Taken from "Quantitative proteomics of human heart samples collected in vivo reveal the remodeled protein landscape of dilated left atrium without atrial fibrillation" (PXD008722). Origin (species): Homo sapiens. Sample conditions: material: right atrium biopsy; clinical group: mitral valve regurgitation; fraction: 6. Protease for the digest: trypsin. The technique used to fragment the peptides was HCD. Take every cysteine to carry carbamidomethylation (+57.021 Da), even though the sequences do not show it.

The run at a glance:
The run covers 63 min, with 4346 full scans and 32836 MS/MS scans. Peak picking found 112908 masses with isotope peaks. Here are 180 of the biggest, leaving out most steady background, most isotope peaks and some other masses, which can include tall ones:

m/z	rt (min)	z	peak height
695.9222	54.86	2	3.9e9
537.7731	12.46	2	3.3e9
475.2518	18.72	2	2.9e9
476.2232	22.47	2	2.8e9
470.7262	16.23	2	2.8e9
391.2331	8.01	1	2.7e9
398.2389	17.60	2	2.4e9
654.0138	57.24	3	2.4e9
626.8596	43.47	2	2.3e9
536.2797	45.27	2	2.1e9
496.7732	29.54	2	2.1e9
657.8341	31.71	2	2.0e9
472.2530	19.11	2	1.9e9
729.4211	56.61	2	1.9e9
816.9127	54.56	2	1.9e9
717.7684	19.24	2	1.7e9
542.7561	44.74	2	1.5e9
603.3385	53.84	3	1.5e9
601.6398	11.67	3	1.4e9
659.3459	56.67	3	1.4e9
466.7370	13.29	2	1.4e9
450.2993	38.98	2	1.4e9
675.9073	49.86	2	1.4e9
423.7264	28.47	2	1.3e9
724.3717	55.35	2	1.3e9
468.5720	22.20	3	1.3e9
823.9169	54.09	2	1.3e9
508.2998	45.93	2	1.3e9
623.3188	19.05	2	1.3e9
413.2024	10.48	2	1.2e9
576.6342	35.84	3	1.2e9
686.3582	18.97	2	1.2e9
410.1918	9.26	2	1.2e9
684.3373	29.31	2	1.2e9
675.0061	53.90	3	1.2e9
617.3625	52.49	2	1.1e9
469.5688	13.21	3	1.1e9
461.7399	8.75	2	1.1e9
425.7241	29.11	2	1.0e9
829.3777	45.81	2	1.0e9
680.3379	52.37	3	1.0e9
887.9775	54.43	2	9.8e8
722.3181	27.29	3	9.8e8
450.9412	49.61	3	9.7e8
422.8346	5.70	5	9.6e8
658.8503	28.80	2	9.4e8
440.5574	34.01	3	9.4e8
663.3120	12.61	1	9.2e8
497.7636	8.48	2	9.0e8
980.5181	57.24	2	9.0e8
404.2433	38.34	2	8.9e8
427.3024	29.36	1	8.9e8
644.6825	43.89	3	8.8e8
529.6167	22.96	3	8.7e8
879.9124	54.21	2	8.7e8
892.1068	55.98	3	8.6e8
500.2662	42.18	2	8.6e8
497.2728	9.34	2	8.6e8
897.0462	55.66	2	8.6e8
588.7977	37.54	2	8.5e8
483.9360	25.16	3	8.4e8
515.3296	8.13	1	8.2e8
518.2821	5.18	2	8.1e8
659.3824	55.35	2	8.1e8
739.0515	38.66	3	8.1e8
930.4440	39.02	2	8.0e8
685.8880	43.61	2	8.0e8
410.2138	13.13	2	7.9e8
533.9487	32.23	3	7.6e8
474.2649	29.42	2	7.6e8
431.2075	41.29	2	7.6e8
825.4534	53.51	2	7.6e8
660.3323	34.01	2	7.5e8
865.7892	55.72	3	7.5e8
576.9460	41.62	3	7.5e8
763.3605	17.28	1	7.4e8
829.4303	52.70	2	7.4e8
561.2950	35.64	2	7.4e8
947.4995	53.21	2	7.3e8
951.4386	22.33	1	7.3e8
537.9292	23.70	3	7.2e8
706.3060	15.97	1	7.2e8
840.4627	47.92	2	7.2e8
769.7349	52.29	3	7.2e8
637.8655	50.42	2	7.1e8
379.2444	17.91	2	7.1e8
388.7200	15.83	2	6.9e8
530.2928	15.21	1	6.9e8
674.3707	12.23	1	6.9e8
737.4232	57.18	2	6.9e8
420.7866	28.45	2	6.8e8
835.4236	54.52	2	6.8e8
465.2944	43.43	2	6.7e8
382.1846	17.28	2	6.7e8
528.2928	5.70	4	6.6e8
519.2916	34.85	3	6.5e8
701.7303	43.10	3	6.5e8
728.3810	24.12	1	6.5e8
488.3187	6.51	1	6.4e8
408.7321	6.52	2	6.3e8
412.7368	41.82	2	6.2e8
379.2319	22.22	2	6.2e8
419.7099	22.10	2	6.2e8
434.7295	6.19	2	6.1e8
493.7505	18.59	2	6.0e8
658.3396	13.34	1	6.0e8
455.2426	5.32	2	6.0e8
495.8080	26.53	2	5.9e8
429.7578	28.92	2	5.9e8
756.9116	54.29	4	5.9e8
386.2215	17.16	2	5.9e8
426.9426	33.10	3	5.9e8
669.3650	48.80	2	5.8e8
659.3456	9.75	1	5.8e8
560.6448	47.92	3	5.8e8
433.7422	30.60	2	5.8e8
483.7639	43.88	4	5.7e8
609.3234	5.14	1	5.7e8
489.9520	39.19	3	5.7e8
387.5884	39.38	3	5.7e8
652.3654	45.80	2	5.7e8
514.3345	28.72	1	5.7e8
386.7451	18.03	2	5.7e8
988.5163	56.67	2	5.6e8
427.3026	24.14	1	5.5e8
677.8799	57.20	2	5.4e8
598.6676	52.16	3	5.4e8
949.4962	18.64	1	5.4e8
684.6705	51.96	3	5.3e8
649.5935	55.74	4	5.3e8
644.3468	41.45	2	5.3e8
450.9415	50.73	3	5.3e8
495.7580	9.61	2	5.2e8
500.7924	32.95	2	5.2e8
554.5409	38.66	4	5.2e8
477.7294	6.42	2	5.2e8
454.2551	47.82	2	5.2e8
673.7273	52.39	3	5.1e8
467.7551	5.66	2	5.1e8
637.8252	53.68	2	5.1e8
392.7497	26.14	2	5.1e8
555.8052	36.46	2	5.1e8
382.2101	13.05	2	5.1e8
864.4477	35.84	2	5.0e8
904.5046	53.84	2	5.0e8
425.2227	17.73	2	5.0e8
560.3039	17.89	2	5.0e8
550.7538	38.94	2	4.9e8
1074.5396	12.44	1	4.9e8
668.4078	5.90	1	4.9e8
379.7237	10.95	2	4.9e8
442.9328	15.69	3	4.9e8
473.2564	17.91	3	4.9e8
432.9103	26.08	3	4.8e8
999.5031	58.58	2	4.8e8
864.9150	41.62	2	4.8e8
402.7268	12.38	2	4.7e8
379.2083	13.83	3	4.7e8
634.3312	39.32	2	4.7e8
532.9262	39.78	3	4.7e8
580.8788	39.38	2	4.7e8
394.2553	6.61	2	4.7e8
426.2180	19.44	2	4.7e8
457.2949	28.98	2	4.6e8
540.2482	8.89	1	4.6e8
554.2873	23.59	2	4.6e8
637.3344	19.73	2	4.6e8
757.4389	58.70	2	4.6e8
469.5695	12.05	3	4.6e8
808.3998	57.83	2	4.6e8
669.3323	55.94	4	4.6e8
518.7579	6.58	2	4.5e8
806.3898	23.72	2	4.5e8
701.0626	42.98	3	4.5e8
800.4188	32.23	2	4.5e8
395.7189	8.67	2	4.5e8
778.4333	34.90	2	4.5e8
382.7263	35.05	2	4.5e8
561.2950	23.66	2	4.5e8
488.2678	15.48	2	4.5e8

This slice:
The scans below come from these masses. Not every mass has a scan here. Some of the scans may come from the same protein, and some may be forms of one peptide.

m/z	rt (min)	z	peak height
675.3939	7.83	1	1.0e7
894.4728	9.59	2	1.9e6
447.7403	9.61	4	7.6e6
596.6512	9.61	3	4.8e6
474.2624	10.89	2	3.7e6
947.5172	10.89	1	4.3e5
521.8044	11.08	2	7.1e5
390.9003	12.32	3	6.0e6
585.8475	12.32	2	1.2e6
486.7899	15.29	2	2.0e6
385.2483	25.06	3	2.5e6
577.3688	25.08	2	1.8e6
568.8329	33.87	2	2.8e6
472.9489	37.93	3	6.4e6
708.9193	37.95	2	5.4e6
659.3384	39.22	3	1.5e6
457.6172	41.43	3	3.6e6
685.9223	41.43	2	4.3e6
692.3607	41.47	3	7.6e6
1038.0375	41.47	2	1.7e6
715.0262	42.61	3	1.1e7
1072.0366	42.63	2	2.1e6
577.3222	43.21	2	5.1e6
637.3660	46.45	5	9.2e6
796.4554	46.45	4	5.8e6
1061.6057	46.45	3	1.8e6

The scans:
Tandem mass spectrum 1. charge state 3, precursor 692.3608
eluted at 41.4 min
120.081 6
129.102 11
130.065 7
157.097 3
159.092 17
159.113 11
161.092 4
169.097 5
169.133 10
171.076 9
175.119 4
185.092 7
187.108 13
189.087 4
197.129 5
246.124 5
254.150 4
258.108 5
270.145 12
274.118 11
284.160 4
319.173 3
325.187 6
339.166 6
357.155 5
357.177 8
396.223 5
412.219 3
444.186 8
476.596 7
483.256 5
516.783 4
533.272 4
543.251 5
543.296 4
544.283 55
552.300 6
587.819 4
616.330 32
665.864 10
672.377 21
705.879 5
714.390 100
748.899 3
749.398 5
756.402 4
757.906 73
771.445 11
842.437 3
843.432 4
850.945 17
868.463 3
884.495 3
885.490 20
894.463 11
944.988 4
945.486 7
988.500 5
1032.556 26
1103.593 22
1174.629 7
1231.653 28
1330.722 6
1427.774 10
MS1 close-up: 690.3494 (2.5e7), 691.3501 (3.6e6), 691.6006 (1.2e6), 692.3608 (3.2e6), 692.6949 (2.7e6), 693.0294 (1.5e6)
Peak annotations: {"imm. F": 120.08, "int. VG-28": 129.10, "int. VG": 157.10, "imm. W": 159.09, "a2": 159.11, "int. ST-28": 161.09, "b2-18": 169.10, "int. PV-28": 169.13, "int. ST-18": 171.08, "y1": 175.12, "int. SP": 185.09, "b2": 187.11, "int. ST": 189.09, "int. PV": 197.13, "int. SW-28": 246.12, "int. PVG": 254.15, "b3-18": 270.15, "int. SW": 274.12, "int. SPV": 284.16, "y3": 319.17, "int. PVGA": 325.19, "b4-18": 357.18, "int. PVGAA": 396.22, "y9^2": 516.78, "b5-18": 543.25, "y10-18^2": 543.30, "y5": 544.28, "y10^2": 552.30, "y11^2": 587.82, "y12^2": 616.33, "y13^2": 665.86, "y6": 672.38, "y14-17^2": 705.88, "y14^2": 714.39, "y15-18^2": 748.90, "y15-17^2": 749.40, "y15^2": 757.91, "y7": 771.45, "y16-17^2": 842.44, "y16^2": 850.95, "y8-17": 868.46, "y8": 885.49, "y17^2": 894.46, "y18^2": 944.99, "y18^2+i": 945.49, "y19^2": 988.50, "y9": 1032.56, "y10": 1103.59, "y11": 1174.63, "y12": 1231.65, "y13": 1330.72, "y14": 1427.77}
Best candidate: VSTSWSPVGAAFNVKPQGSR [near certain]
Protein: Mitochondrial intermediate peptidase (MIPEP, Q99797)

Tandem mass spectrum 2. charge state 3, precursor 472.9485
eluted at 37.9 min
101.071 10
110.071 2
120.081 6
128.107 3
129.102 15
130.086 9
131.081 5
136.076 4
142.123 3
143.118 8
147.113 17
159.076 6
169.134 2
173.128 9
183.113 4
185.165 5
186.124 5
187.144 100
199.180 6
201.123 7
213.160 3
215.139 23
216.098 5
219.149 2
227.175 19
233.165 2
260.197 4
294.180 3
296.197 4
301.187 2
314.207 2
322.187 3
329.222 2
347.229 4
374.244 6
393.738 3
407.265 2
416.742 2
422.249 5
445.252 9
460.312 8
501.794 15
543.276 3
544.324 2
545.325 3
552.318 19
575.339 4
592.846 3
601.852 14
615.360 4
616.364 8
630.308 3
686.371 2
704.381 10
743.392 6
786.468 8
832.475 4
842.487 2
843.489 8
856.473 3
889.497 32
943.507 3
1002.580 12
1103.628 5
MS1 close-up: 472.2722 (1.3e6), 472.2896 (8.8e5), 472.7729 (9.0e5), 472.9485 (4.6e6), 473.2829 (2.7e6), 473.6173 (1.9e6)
Peak annotations: {"y1-18": 129.10, "y1-17": 130.09, "y1": 147.11, "int. VT-28": 173.13, "int. VT-18": 183.11, "int. LV-28": 185.17, "int. GK": 186.12, "a2": 187.14, "int. VT": 201.12, "int. LV": 213.16, "b2": 215.14, "y2": 260.20, "b3-18": 296.20, "b3": 314.21, "y3": 347.23, "y7^2": 416.74, "y8^2": 445.25, "y4": 460.31, "y9^2": 501.79, "y10^2": 552.32, "y5": 575.34, "y11-18^2": 592.85, "y11^2": 601.85, "y6-18": 686.37, "y6": 704.38, "y7": 832.48, "y8": 889.50, "y9": 1002.58, "y10": 1103.63}
Best candidate: TLVTLGKEDLSIK [near certain]
Protein: [Pyruvate dehydrogenase (acetyl-transferring)] kinase isozyme 3, mitochondrial (PDK3, Q15120)

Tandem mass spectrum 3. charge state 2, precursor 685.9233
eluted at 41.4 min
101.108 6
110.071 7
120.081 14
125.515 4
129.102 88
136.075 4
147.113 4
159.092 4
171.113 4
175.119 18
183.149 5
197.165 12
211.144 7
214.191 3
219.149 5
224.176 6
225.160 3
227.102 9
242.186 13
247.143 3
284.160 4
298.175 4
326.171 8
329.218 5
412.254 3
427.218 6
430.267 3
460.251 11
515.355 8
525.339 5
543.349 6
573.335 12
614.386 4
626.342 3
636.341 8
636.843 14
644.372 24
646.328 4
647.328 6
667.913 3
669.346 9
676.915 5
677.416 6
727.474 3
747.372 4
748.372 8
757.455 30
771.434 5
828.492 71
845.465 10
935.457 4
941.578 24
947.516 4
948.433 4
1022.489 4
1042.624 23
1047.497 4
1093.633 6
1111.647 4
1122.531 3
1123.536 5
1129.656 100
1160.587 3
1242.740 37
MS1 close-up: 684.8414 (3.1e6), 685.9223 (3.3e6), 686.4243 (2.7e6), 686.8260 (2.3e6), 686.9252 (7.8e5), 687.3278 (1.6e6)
Peak annotations: {"a1": 101.11, "int. LG": 171.11, "y1": 175.12, "a2": 214.19, "b2-18": 224.18, "b2-17": 225.16, "b2": 242.19, "b3": 329.22, "b4-18": 412.25, "b4": 430.27, "y4": 460.25, "a5": 515.36, "b5-18": 525.34, "b5": 543.35, "y5": 573.34, "b6": 614.39, "y6": 644.37, "precursor-18^2": 676.92, "precursor-18^2+i": 677.42, "b7": 727.47, "y7": 757.46, "y8": 828.49, "y9": 941.58, "y10": 1042.62, "y11-18": 1111.65, "y11": 1129.66, "y12": 1242.74}
Best candidate: KLSTIALALGVER [near certain]
Protein: Serine/threonine-protein phosphatase 2A 65 kDa regulatory subunit A alpha isoform (PPP2R1A, P30153) (or a close relative)

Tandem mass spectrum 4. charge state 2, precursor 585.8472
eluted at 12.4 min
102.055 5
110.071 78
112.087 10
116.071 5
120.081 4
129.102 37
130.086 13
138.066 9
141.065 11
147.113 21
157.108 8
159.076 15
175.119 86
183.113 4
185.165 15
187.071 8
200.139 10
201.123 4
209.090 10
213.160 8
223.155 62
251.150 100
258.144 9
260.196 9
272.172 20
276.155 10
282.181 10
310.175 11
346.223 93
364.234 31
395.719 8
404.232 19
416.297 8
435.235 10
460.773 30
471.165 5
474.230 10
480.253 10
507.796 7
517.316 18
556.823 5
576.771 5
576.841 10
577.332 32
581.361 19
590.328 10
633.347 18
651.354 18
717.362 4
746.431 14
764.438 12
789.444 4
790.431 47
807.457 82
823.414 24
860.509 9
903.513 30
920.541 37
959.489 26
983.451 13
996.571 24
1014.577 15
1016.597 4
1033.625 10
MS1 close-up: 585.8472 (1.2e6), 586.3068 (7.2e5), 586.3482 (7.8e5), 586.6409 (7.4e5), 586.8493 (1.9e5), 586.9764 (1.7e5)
Peak annotations: {"imm. E": 102.06, "imm. H": 110.07, "imm. R-17": 112.09, "y1-18": 157.11, "y1": 175.12, "a2": 223.16, "b2": 251.15, "b3-18": 346.22, "b3": 364.23, "y6-17^2": 395.72, "y6^2": 404.23, "y7^2": 460.77, "y8^2": 517.32, "precursor-18^2": 576.84, "precursor-17^2": 577.33, "y4": 581.36, "b5": 590.33, "int. PEHIR": 633.35, "y6-18": 789.44, "y6-17": 790.43, "y6": 807.46, "y7-17": 903.51, "y7": 920.54, "b8": 996.57, "y8-17": 1016.60, "y8": 1033.63}
Best candidate: HLLPEHIRR [near certain]
Protein: Mitochondrial intermediate peptidase (MIPEP, Q99797)

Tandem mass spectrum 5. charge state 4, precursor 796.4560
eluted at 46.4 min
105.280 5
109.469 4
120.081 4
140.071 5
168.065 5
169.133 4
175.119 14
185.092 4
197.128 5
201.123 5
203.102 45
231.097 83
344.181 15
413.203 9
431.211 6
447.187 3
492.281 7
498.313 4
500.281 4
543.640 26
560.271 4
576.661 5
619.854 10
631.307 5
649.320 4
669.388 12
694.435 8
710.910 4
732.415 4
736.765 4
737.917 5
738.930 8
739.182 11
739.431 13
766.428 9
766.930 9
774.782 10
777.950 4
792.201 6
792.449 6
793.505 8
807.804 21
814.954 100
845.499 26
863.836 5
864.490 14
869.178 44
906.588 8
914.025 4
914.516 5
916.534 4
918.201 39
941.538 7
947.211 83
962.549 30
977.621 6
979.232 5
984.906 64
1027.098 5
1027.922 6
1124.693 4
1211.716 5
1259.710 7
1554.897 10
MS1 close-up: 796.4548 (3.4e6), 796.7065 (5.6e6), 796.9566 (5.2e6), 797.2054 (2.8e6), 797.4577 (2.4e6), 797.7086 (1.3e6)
Peak annotations: {"imm. F": 120.08, "int. PV-28": 169.13, "y1": 175.12, "int. PV": 197.13, "int. LS": 201.12, "a2": 203.10, "b2": 231.10, "b3": 344.18, "b4-18": 413.20, "b4": 431.21, "y12^3": 492.28, "int. VNRK": 498.31, "y4": 500.28, "y14^3": 543.64, "b5-18": 560.27, "y15^3": 576.66, "y10^2": 619.85, "b6-18": 631.31, "b6": 649.32, "y11^2": 669.39, "y19^3": 736.77, "y12^2": 737.92, "y26^4": 738.93, "y26^4+i": 739.18, "y26^4+2i": 739.43, "y13^2": 766.43, "y13^2+i": 766.93, "y20^3": 774.78, "b14^2": 777.95, "precursor-17^4": 792.20, "precursor-17^4+i": 792.45, "y21^3": 807.80, "y14^2": 814.95, "y22^3": 845.50, "y15^2": 864.49, "y23^3": 869.18, "y16^2": 914.03, "b17-18^2": 914.52, "y24^3": 918.20, "y25^3": 947.21, "y17^2": 962.55, "y26^3": 984.91, "y27^3": 1027.92, "b11": 1259.71, "b14": 1554.90}
Best candidate: TELSFALVNRKPVVPGHVLVCPLRPVER [near certain]
Protein: Bis(5'-adenosyl)-triphosphatase (FHIT, P49789)

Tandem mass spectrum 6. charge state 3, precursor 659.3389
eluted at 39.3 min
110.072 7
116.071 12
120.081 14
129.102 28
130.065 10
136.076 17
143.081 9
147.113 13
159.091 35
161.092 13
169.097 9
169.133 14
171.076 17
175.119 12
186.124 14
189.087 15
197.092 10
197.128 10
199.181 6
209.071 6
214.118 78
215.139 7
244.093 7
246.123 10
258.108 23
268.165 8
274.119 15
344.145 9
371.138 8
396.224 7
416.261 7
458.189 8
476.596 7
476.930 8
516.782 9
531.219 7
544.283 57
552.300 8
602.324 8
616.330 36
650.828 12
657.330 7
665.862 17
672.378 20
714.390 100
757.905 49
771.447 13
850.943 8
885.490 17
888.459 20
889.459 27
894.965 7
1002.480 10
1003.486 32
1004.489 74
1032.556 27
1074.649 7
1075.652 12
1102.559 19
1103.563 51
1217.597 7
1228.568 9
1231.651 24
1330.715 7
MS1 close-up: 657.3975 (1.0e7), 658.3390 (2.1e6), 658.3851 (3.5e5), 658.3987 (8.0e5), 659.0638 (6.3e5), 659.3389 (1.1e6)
Compared with scan 1, the neutral mass is about 99.07 Da lighter. Shared peaks include scan 1's y10^2, y12, y12^2, y13, y13^2, y14^2, y15^2 and y16^2.
Peak annotations: {"imm. F": 120.08, "int. AA": 143.08, "imm. W": 159.09, "a2": 161.09, "int. PV-28": 169.13, "b2-18": 171.08, "y1": 175.12, "int. NV-28": 186.12, "b2": 189.09, "int. PV": 197.13, "int. NV": 214.12, "int. SW-28": 246.12, "b3-18": 258.11, "int. SW": 274.12, "int. PVGAA": 396.22, "y9^2": 516.78, "b5-18": 531.22, "y5": 544.28, "y10^2": 552.30, "y12^2": 616.33, "y13^2": 665.86, "y6": 672.38, "y14^2": 714.39, "y15^2": 757.91, "y7": 771.45, "y16^2": 850.94, "y8": 885.49, "y9": 1032.56, "y12": 1231.65, "y13": 1330.72}
Best candidate: STSWSPVGAAFNVKPQGSR [near certain]
Protein: Mitochondrial intermediate peptidase (MIPEP, Q99797)

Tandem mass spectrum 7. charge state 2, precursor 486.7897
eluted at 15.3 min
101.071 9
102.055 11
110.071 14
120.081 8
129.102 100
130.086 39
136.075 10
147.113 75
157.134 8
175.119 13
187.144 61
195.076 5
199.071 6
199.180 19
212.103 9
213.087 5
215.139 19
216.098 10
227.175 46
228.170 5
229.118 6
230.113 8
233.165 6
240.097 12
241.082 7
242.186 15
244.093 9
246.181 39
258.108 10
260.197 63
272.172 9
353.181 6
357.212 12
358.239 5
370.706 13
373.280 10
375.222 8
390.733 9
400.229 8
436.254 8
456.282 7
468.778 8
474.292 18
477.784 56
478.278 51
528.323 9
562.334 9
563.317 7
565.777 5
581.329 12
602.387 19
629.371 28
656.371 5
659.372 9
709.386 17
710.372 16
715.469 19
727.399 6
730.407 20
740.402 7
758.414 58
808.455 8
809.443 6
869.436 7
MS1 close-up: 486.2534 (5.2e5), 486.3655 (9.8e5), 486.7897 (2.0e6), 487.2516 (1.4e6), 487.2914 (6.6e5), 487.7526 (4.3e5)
Peak annotations: {"a1": 101.07, "imm. E": 102.06, "y1-18": 129.10, "y1-17": 130.09, "y1": 147.11, "y2-18": 228.17, "int. VE": 229.12, "a2": 230.11, "b2-18": 240.10, "b2-17": 241.08, "int. IK": 242.19, "y2": 246.18, "b2": 258.11, "b3-18": 353.18, "y3-18": 357.21, "y6^2": 358.24, "y3": 375.22, "y4-18": 456.28, "y4": 474.29, "precursor-18^2": 477.78, "precursor-17^2": 478.28, "b5-17": 581.33, "y5": 602.39, "b6-18": 709.39, "b6-17": 710.37, "y6": 715.47, "b6": 727.40, "b7-18": 808.46, "b7-17": 809.44}
Best candidate: QEIKVEVK [near certain]
Protein: Band 4.1-like protein 2 (EPB41L2, O43491)

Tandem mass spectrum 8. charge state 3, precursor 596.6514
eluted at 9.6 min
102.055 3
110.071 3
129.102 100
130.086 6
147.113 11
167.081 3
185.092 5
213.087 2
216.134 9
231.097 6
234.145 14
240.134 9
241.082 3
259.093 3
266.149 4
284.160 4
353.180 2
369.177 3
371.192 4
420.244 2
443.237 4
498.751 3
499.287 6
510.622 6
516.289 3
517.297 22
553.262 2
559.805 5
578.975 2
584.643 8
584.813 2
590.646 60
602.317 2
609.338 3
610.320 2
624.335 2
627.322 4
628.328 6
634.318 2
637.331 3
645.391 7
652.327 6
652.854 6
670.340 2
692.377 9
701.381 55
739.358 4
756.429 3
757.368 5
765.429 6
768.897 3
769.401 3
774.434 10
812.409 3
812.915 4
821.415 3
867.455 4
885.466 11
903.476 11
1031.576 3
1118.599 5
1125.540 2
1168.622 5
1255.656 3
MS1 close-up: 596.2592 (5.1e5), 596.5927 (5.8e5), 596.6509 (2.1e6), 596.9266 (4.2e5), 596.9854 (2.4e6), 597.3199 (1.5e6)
Peak annotations: {"a1": 102.06, "y1-18": 129.10, "y1-17": 130.09, "y1": 147.11, "b3-18^2": 185.09, "y2-18": 216.13, "a2": 231.10, "y2": 234.15, "b2-18": 241.08, "b2": 259.09, "int. PSV-18": 266.15, "int. PSV": 284.16, "b3-18": 369.18, "int. PSVS": 371.19, "y4": 420.24, "b8^2": 443.24, "b9-18^2": 498.75, "y5-18": 499.29, "y14^3": 510.62, "y9^2": 516.29, "y5": 517.30, "b5-18": 553.26, "y10^2": 559.81, "precursor-18^3": 590.65, "y11^2": 609.34, "b11-18^2": 627.32, "int. PSVSKE": 628.33, "y6": 645.39, "b6-18": 652.33, "y12^2": 652.85, "b6": 670.34, "y13-18^2": 692.38, "y13^2": 701.38, "b7-18": 739.36, "y7-18": 756.43, "b7": 757.37, "y14^2": 765.43, "b14-18^2": 768.90, "b14-18^2+i": 769.40, "y7": 774.43, "b15-18^2": 812.41, "b15-18^2+i": 812.92, "b15^2": 821.42, "b8-18": 867.46, "b8": 885.47, "y8": 903.48, "y9": 1031.58, "y10": 1118.60, "b10-18": 1125.54}
Best candidate: EEKPSVSKEEKPSVSK [near certain]
Protein: Band 4.1-like protein 2 (EPB41L2, O43491)

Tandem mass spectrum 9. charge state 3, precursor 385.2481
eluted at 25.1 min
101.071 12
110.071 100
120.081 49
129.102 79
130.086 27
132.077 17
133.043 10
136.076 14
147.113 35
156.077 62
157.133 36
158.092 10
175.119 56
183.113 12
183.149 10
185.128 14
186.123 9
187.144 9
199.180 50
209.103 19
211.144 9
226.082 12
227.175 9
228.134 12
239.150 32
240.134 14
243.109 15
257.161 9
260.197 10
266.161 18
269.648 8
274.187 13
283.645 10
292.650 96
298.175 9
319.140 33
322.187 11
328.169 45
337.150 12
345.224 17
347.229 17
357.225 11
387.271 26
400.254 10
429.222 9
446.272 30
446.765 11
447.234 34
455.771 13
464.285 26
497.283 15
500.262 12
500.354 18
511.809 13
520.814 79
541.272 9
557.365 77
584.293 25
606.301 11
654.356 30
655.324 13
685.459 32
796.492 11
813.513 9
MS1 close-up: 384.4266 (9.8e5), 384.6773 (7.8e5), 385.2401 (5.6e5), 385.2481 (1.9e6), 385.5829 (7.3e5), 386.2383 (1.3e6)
Peak annotations: {"imm. Q": 101.07, "y1-18": 129.10, "y1-17": 130.09, "y1": 147.11, "a2": 199.18, "b2": 227.18, "y2": 260.20, "int. PLS": 298.18, "y3": 347.23, "y8-17^2": 455.77, "y8^2": 464.29, "y5": 557.37, "y6": 685.46, "y7-17": 796.49, "y7": 813.51}
Best candidate: LLNQKPLSLK [near certain]
Protein: E3 ubiquitin-protein ligase LRSAM1 (LRSAM1, Q6UWE0)

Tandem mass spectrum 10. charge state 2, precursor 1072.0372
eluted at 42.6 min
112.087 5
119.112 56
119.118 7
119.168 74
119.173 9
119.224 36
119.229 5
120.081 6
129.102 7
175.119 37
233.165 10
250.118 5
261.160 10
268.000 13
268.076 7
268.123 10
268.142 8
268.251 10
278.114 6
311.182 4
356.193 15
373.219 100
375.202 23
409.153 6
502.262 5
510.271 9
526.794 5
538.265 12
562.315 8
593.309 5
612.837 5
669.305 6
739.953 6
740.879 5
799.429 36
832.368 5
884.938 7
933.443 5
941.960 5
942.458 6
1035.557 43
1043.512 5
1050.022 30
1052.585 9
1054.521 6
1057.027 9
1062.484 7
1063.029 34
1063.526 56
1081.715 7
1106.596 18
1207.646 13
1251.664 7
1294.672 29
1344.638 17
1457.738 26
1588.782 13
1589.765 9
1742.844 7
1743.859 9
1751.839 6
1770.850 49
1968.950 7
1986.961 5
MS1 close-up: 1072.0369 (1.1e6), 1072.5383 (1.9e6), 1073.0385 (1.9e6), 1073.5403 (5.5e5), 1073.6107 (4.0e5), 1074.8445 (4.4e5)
Peak annotations: {"imm. R-17": 112.09, "imm. F": 120.08, "y1": 175.12, "a2": 233.17, "int. NY-28": 250.12, "b2": 261.16, "int. NY": 278.11, "y3-17": 356.19, "y3": 373.22, "b3": 375.20, "int. NYM": 409.15, "y4": 502.26, "a4": 510.27, "y9^2": 526.79, "b4": 538.27, "y10^2": 562.32, "y11^2": 612.84, "b5": 669.31, "y7": 799.43, "b6": 832.37, "y15^2": 884.94, "y16-17^2": 933.44, "y16^2": 941.96, "y16^2+i": 942.46, "y9-17": 1035.56, "y9": 1052.59, "precursor-18^2": 1063.03, "precursor-17^2": 1063.53, "y10-17": 1106.60, "y11-17": 1207.65, "y12-17": 1294.67, "b11": 1344.64, "y13-17": 1457.74, "y14-17": 1588.78, "a15": 1742.84, "a15+i": 1743.86, "y15-17": 1751.84, "b15": 1770.85, "b17": 1968.95}
Best candidate: LFNYMYSTAPRPSLEPTR [near certain]
Protein: [Pyruvate dehydrogenase (acetyl-transferring)] kinase isozyme 3, mitochondrial (PDK3, Q15120)

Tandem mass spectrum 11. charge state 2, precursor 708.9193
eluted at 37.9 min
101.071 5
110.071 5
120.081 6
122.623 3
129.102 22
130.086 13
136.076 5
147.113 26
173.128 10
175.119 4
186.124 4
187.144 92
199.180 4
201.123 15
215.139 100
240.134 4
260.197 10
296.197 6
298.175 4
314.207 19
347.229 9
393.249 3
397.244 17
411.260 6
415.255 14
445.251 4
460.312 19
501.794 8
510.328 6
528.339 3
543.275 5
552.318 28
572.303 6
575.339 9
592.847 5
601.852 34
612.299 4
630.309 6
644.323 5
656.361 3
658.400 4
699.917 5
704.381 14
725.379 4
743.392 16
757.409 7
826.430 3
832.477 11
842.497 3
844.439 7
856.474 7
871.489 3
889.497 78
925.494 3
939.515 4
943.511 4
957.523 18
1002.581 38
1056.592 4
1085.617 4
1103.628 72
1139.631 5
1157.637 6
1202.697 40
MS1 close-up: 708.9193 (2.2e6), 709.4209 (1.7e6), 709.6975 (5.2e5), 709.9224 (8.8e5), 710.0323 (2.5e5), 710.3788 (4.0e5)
Same neutral mass as scan 2, in a different charge state and at about the same time. Shared peaks include scan 2's y7, y8, y8^2, y9, y9^2, y10, y10^2 and y11^2.
Peak annotations: {"y1-18": 129.10, "y1-17": 130.09, "y1": 147.11, "int. VT-28": 173.13, "int. GK": 186.12, "a2": 187.14, "int. VT": 201.12, "b2": 215.14, "y2": 260.20, "b3-18": 296.20, "b3": 314.21, "y3": 347.23, "b4-18": 397.24, "b4": 415.26, "y8^2": 445.25, "y4": 460.31, "y9^2": 501.79, "b5-18": 510.33, "b5": 528.34, "y10^2": 552.32, "y5": 575.34, "y11-18^2": 592.85, "y11^2": 601.85, "y12^2": 658.40, "precursor-18^2": 699.92, "y6": 704.38, "y7": 832.48, "b8": 842.50, "y8-18": 871.49, "y8": 889.50, "b9-18": 939.52, "b9": 957.52, "y9": 1002.58, "y10-18": 1085.62, "y10": 1103.63, "b11-18": 1139.63, "b11": 1157.64, "y11": 1202.70}
Best candidate: TLVTLGKEDLSIK [near certain]
Protein: [Pyruvate dehydrogenase (acetyl-transferring)] kinase isozyme 3, mitochondrial (PDK3, Q15120)

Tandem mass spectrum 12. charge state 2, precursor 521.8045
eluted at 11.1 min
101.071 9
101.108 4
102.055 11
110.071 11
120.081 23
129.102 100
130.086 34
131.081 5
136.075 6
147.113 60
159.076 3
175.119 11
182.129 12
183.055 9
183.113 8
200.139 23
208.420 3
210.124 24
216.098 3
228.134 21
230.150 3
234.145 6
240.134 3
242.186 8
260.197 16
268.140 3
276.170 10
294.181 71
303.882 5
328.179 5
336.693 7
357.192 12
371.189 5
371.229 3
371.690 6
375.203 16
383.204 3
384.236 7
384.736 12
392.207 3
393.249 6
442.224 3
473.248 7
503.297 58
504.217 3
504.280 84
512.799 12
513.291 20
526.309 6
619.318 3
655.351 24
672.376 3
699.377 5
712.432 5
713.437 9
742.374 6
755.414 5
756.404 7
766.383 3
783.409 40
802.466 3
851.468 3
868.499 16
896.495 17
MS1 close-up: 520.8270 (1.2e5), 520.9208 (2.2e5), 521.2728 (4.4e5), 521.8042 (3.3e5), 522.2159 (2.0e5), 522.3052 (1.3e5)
Peak annotations: {"a1": 101.07, "imm. K": 101.11, "imm. E": 102.06, "y1-18": 129.10, "y1-17": 130.09, "y1": 147.11, "y2-18": 242.19, "y2": 260.20, "b2-17": 268.14, "b5^2": 328.18, "int. LQE": 371.19, "y3-17": 371.23, "b6-18^2": 383.20, "b6^2": 392.21, "precursor-18^2": 512.80, "precursor-17^2": 513.29, "b4": 526.31, "b5": 655.35, "a6": 755.41, "b6-17": 766.38, "b6": 783.41, "a7": 868.50, "b7": 896.50}
Best candidate: QRLQEQLK [toss-up]
Protein: E3 ubiquitin-protein ligase LRSAM1 (LRSAM1, Q6UWE0), if the peptide is right

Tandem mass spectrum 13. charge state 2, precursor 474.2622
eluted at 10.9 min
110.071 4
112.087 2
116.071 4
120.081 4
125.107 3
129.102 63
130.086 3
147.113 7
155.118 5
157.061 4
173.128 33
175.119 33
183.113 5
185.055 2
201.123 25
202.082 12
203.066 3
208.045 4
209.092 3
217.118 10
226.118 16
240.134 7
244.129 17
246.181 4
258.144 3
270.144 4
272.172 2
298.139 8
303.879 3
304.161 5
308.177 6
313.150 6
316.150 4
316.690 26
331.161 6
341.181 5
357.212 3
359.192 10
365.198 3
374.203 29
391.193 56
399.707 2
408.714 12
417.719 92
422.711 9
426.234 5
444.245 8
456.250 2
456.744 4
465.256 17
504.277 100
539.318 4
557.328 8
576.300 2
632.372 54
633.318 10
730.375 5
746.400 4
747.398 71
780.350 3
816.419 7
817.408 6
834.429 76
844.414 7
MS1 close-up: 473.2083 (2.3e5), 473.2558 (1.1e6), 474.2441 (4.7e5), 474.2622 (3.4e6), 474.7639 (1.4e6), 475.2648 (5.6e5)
Peak annotations: {"imm. R-17": 112.09, "a2": 173.13, "y1": 175.12, "b2-18": 183.11, "int. SD-18": 185.06, "b2": 201.12, "int. SD": 203.07, "y4-17^2": 244.13, "b3-18": 298.14, "y2": 304.16, "y5-17^2": 308.18, "int. SDK-18": 313.15, "b3": 316.15, "y5^2": 316.69, "int. SDK": 331.16, "int. DKL": 357.21, "y6-18^2": 365.20, "y6^2": 374.20, "y3": 391.19, "y7-18^2": 408.71, "y7^2": 417.72, "b4-18": 426.23, "b4": 444.25, "precursor-18^2": 465.26, "y4": 504.28, "b5-18": 539.32, "b5": 557.33, "y5": 632.37, "y6-17": 730.38, "y6": 747.40, "y7-18": 816.42, "y7-17": 817.41, "y7": 834.43}
Best candidate: LSDKLSER [near certain]
Protein: Mitochondrial intermediate peptidase (MIPEP, Q99797)

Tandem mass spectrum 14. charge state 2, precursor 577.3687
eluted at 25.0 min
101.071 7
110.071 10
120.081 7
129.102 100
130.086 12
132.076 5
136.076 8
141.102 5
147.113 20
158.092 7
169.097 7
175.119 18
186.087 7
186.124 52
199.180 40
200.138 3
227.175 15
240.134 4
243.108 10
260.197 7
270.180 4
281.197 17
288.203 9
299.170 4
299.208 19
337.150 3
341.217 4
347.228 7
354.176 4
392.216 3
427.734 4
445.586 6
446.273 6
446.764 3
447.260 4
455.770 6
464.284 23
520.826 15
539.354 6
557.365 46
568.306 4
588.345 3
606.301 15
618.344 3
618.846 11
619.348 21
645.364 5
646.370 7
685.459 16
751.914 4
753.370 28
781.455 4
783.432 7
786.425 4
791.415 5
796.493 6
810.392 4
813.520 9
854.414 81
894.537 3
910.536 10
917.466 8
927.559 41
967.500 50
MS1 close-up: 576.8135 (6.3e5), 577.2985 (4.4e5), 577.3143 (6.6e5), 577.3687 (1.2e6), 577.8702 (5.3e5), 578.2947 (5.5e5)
The same neutral mass as scan 9, in a different charge state and at about the same time. The peaks in common include scan 9's b2, y1, y2, y3, y5, y6, y7 and y8^2.
Peak annotations: {"imm. Q": 101.07, "y1-18": 129.10, "y1-17": 130.09, "y1": 147.11, "a2": 199.18, "b2": 227.18, "y2": 260.20, "y5-18^2": 270.18, "b3": 341.22, "y3": 347.23, "y8-17^2": 455.77, "y8^2": 464.28, "y9^2": 520.83, "y5-18": 539.35, "y5": 557.37, "y6": 685.46, "y7-17": 796.49, "y7": 813.52, "b8": 894.54, "y8-17": 910.54, "y8": 927.56}
Best candidate: LLNQKPLSLK [near certain]
Protein: E3 ubiquitin-protein ligase LRSAM1 (LRSAM1, Q6UWE0)
Apparently also in the isolation window: GKITFCTGIR [z=2] - y1 175.12, b2 186.12, y2 288.20, b3 299.21, y4 446.27, y5 606.30, y6 753.37, y7 854.41, y8 967.50

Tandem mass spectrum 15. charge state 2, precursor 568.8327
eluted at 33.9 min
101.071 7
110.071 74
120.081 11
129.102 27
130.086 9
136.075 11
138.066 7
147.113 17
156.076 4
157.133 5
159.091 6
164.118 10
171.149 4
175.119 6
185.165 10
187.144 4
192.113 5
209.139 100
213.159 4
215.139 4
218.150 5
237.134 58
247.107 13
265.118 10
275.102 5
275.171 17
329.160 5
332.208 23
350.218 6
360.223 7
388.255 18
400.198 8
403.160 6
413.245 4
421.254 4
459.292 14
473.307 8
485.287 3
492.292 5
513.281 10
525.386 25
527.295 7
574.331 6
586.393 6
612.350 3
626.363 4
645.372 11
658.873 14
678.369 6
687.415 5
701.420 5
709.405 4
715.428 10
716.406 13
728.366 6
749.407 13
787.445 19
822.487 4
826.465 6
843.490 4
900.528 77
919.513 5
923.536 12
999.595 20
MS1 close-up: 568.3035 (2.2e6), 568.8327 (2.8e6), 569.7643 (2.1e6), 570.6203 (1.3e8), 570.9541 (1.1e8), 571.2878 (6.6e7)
Peak annotations: {"imm. H": 110.07, "y1-18": 129.10, "y1-17": 130.09, "y1": 147.11, "imm. W": 159.09, "int. VL-28": 185.17, "a2": 209.14, "int. VL": 213.16, "y2": 218.15, "b2": 237.13, "y3": 275.17, "int. AAW": 329.16, "b3-18": 332.21, "b3": 350.22, "y4": 388.26, "int. AAWA": 400.20, "b4": 421.25, "y5": 459.29, "b5": 492.29, "y6": 645.37, "b6": 678.37, "y7": 716.41, "b7": 749.41, "y8": 787.45, "y9": 900.53, "b9": 919.51, "y10": 999.60}
Best candidate: HVLAAWALGAK [near certain]
Protein: Dopamine beta-hydroxylase (DBH, P09172)
Apparently also in the isolation window: EYQELLNVK [z=2] - y3 360.22, y4 473.31, y5 586.39, y6 715.43, y7 843.49

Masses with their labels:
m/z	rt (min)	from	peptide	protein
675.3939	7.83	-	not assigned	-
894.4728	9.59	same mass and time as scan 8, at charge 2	EEKPSVSKEEKPSVSK	EPB41L2
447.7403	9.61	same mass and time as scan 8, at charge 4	EEKPSVSKEEKPSVSK	EPB41L2
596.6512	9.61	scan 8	EEKPSVSKEEKPSVSK	EPB41L2
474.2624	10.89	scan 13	LSDKLSER	MIPEP
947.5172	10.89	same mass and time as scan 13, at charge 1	LSDKLSER	MIPEP
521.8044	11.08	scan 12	QRLQEQLK (uncertain)	LRSAM1, if the peptide is right
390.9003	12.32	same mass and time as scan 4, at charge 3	HLLPEHIRR	MIPEP
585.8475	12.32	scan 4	HLLPEHIRR	MIPEP
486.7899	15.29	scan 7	QEIKVEVK	EPB41L2
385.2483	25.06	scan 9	LLNQKPLSLK	LRSAM1
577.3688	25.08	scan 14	LLNQKPLSLK	LRSAM1
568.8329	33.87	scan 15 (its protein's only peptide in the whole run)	HVLAAWALGAK	DBH (rests on one peptide)
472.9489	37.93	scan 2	TLVTLGKEDLSIK	PDK3
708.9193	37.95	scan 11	TLVTLGKEDLSIK	PDK3
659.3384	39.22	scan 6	STSWSPVGAAFNVKPQGSR	MIPEP
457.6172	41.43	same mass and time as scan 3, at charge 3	KLSTIALALGVER	PPP2R1A (or a close relative)
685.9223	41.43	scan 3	KLSTIALALGVER	PPP2R1A (or a close relative)
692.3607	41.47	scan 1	VSTSWSPVGAAFNVKPQGSR	MIPEP
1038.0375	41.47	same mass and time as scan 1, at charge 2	VSTSWSPVGAAFNVKPQGSR	MIPEP
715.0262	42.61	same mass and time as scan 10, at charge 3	LFNYMYSTAPRPSLEPTR	PDK3
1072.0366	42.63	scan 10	LFNYMYSTAPRPSLEPTR	PDK3
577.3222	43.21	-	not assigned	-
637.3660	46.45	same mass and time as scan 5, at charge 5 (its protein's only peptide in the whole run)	TELSFALVNRKPVVPGHVLVCPLRPVER	FHIT (rests on one peptide)
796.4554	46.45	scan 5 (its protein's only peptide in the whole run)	TELSFALVNRKPVVPGHVLVCPLRPVER	FHIT (rests on one peptide)
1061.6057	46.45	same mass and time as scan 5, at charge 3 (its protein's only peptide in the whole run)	TELSFALVNRKPVVPGHVLVCPLRPVER	FHIT (rests on one peptide)

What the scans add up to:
- Scans 1, 4, 6 and 13: 4 peptides of Mitochondrial intermediate peptidase (MIPEP, Q99797). These scans cover residues 36-55, 232-240 and 324-331 of its 713 residues.
- Scans 2, 10 and 11: 2 peptides of [Pyruvate dehydrogenase (acetyl-transferring)] kinase isozyme 3, mitochondrial (PDK3, Q15120). These scans cover residues 272-284 and 300-317 of its 406 residues.
- Scans 7 and 8: 2 peptides of Band 4.1-like protein 2 (EPB41L2, O43491). These scans cover residues 137-160 of its 1005 residues.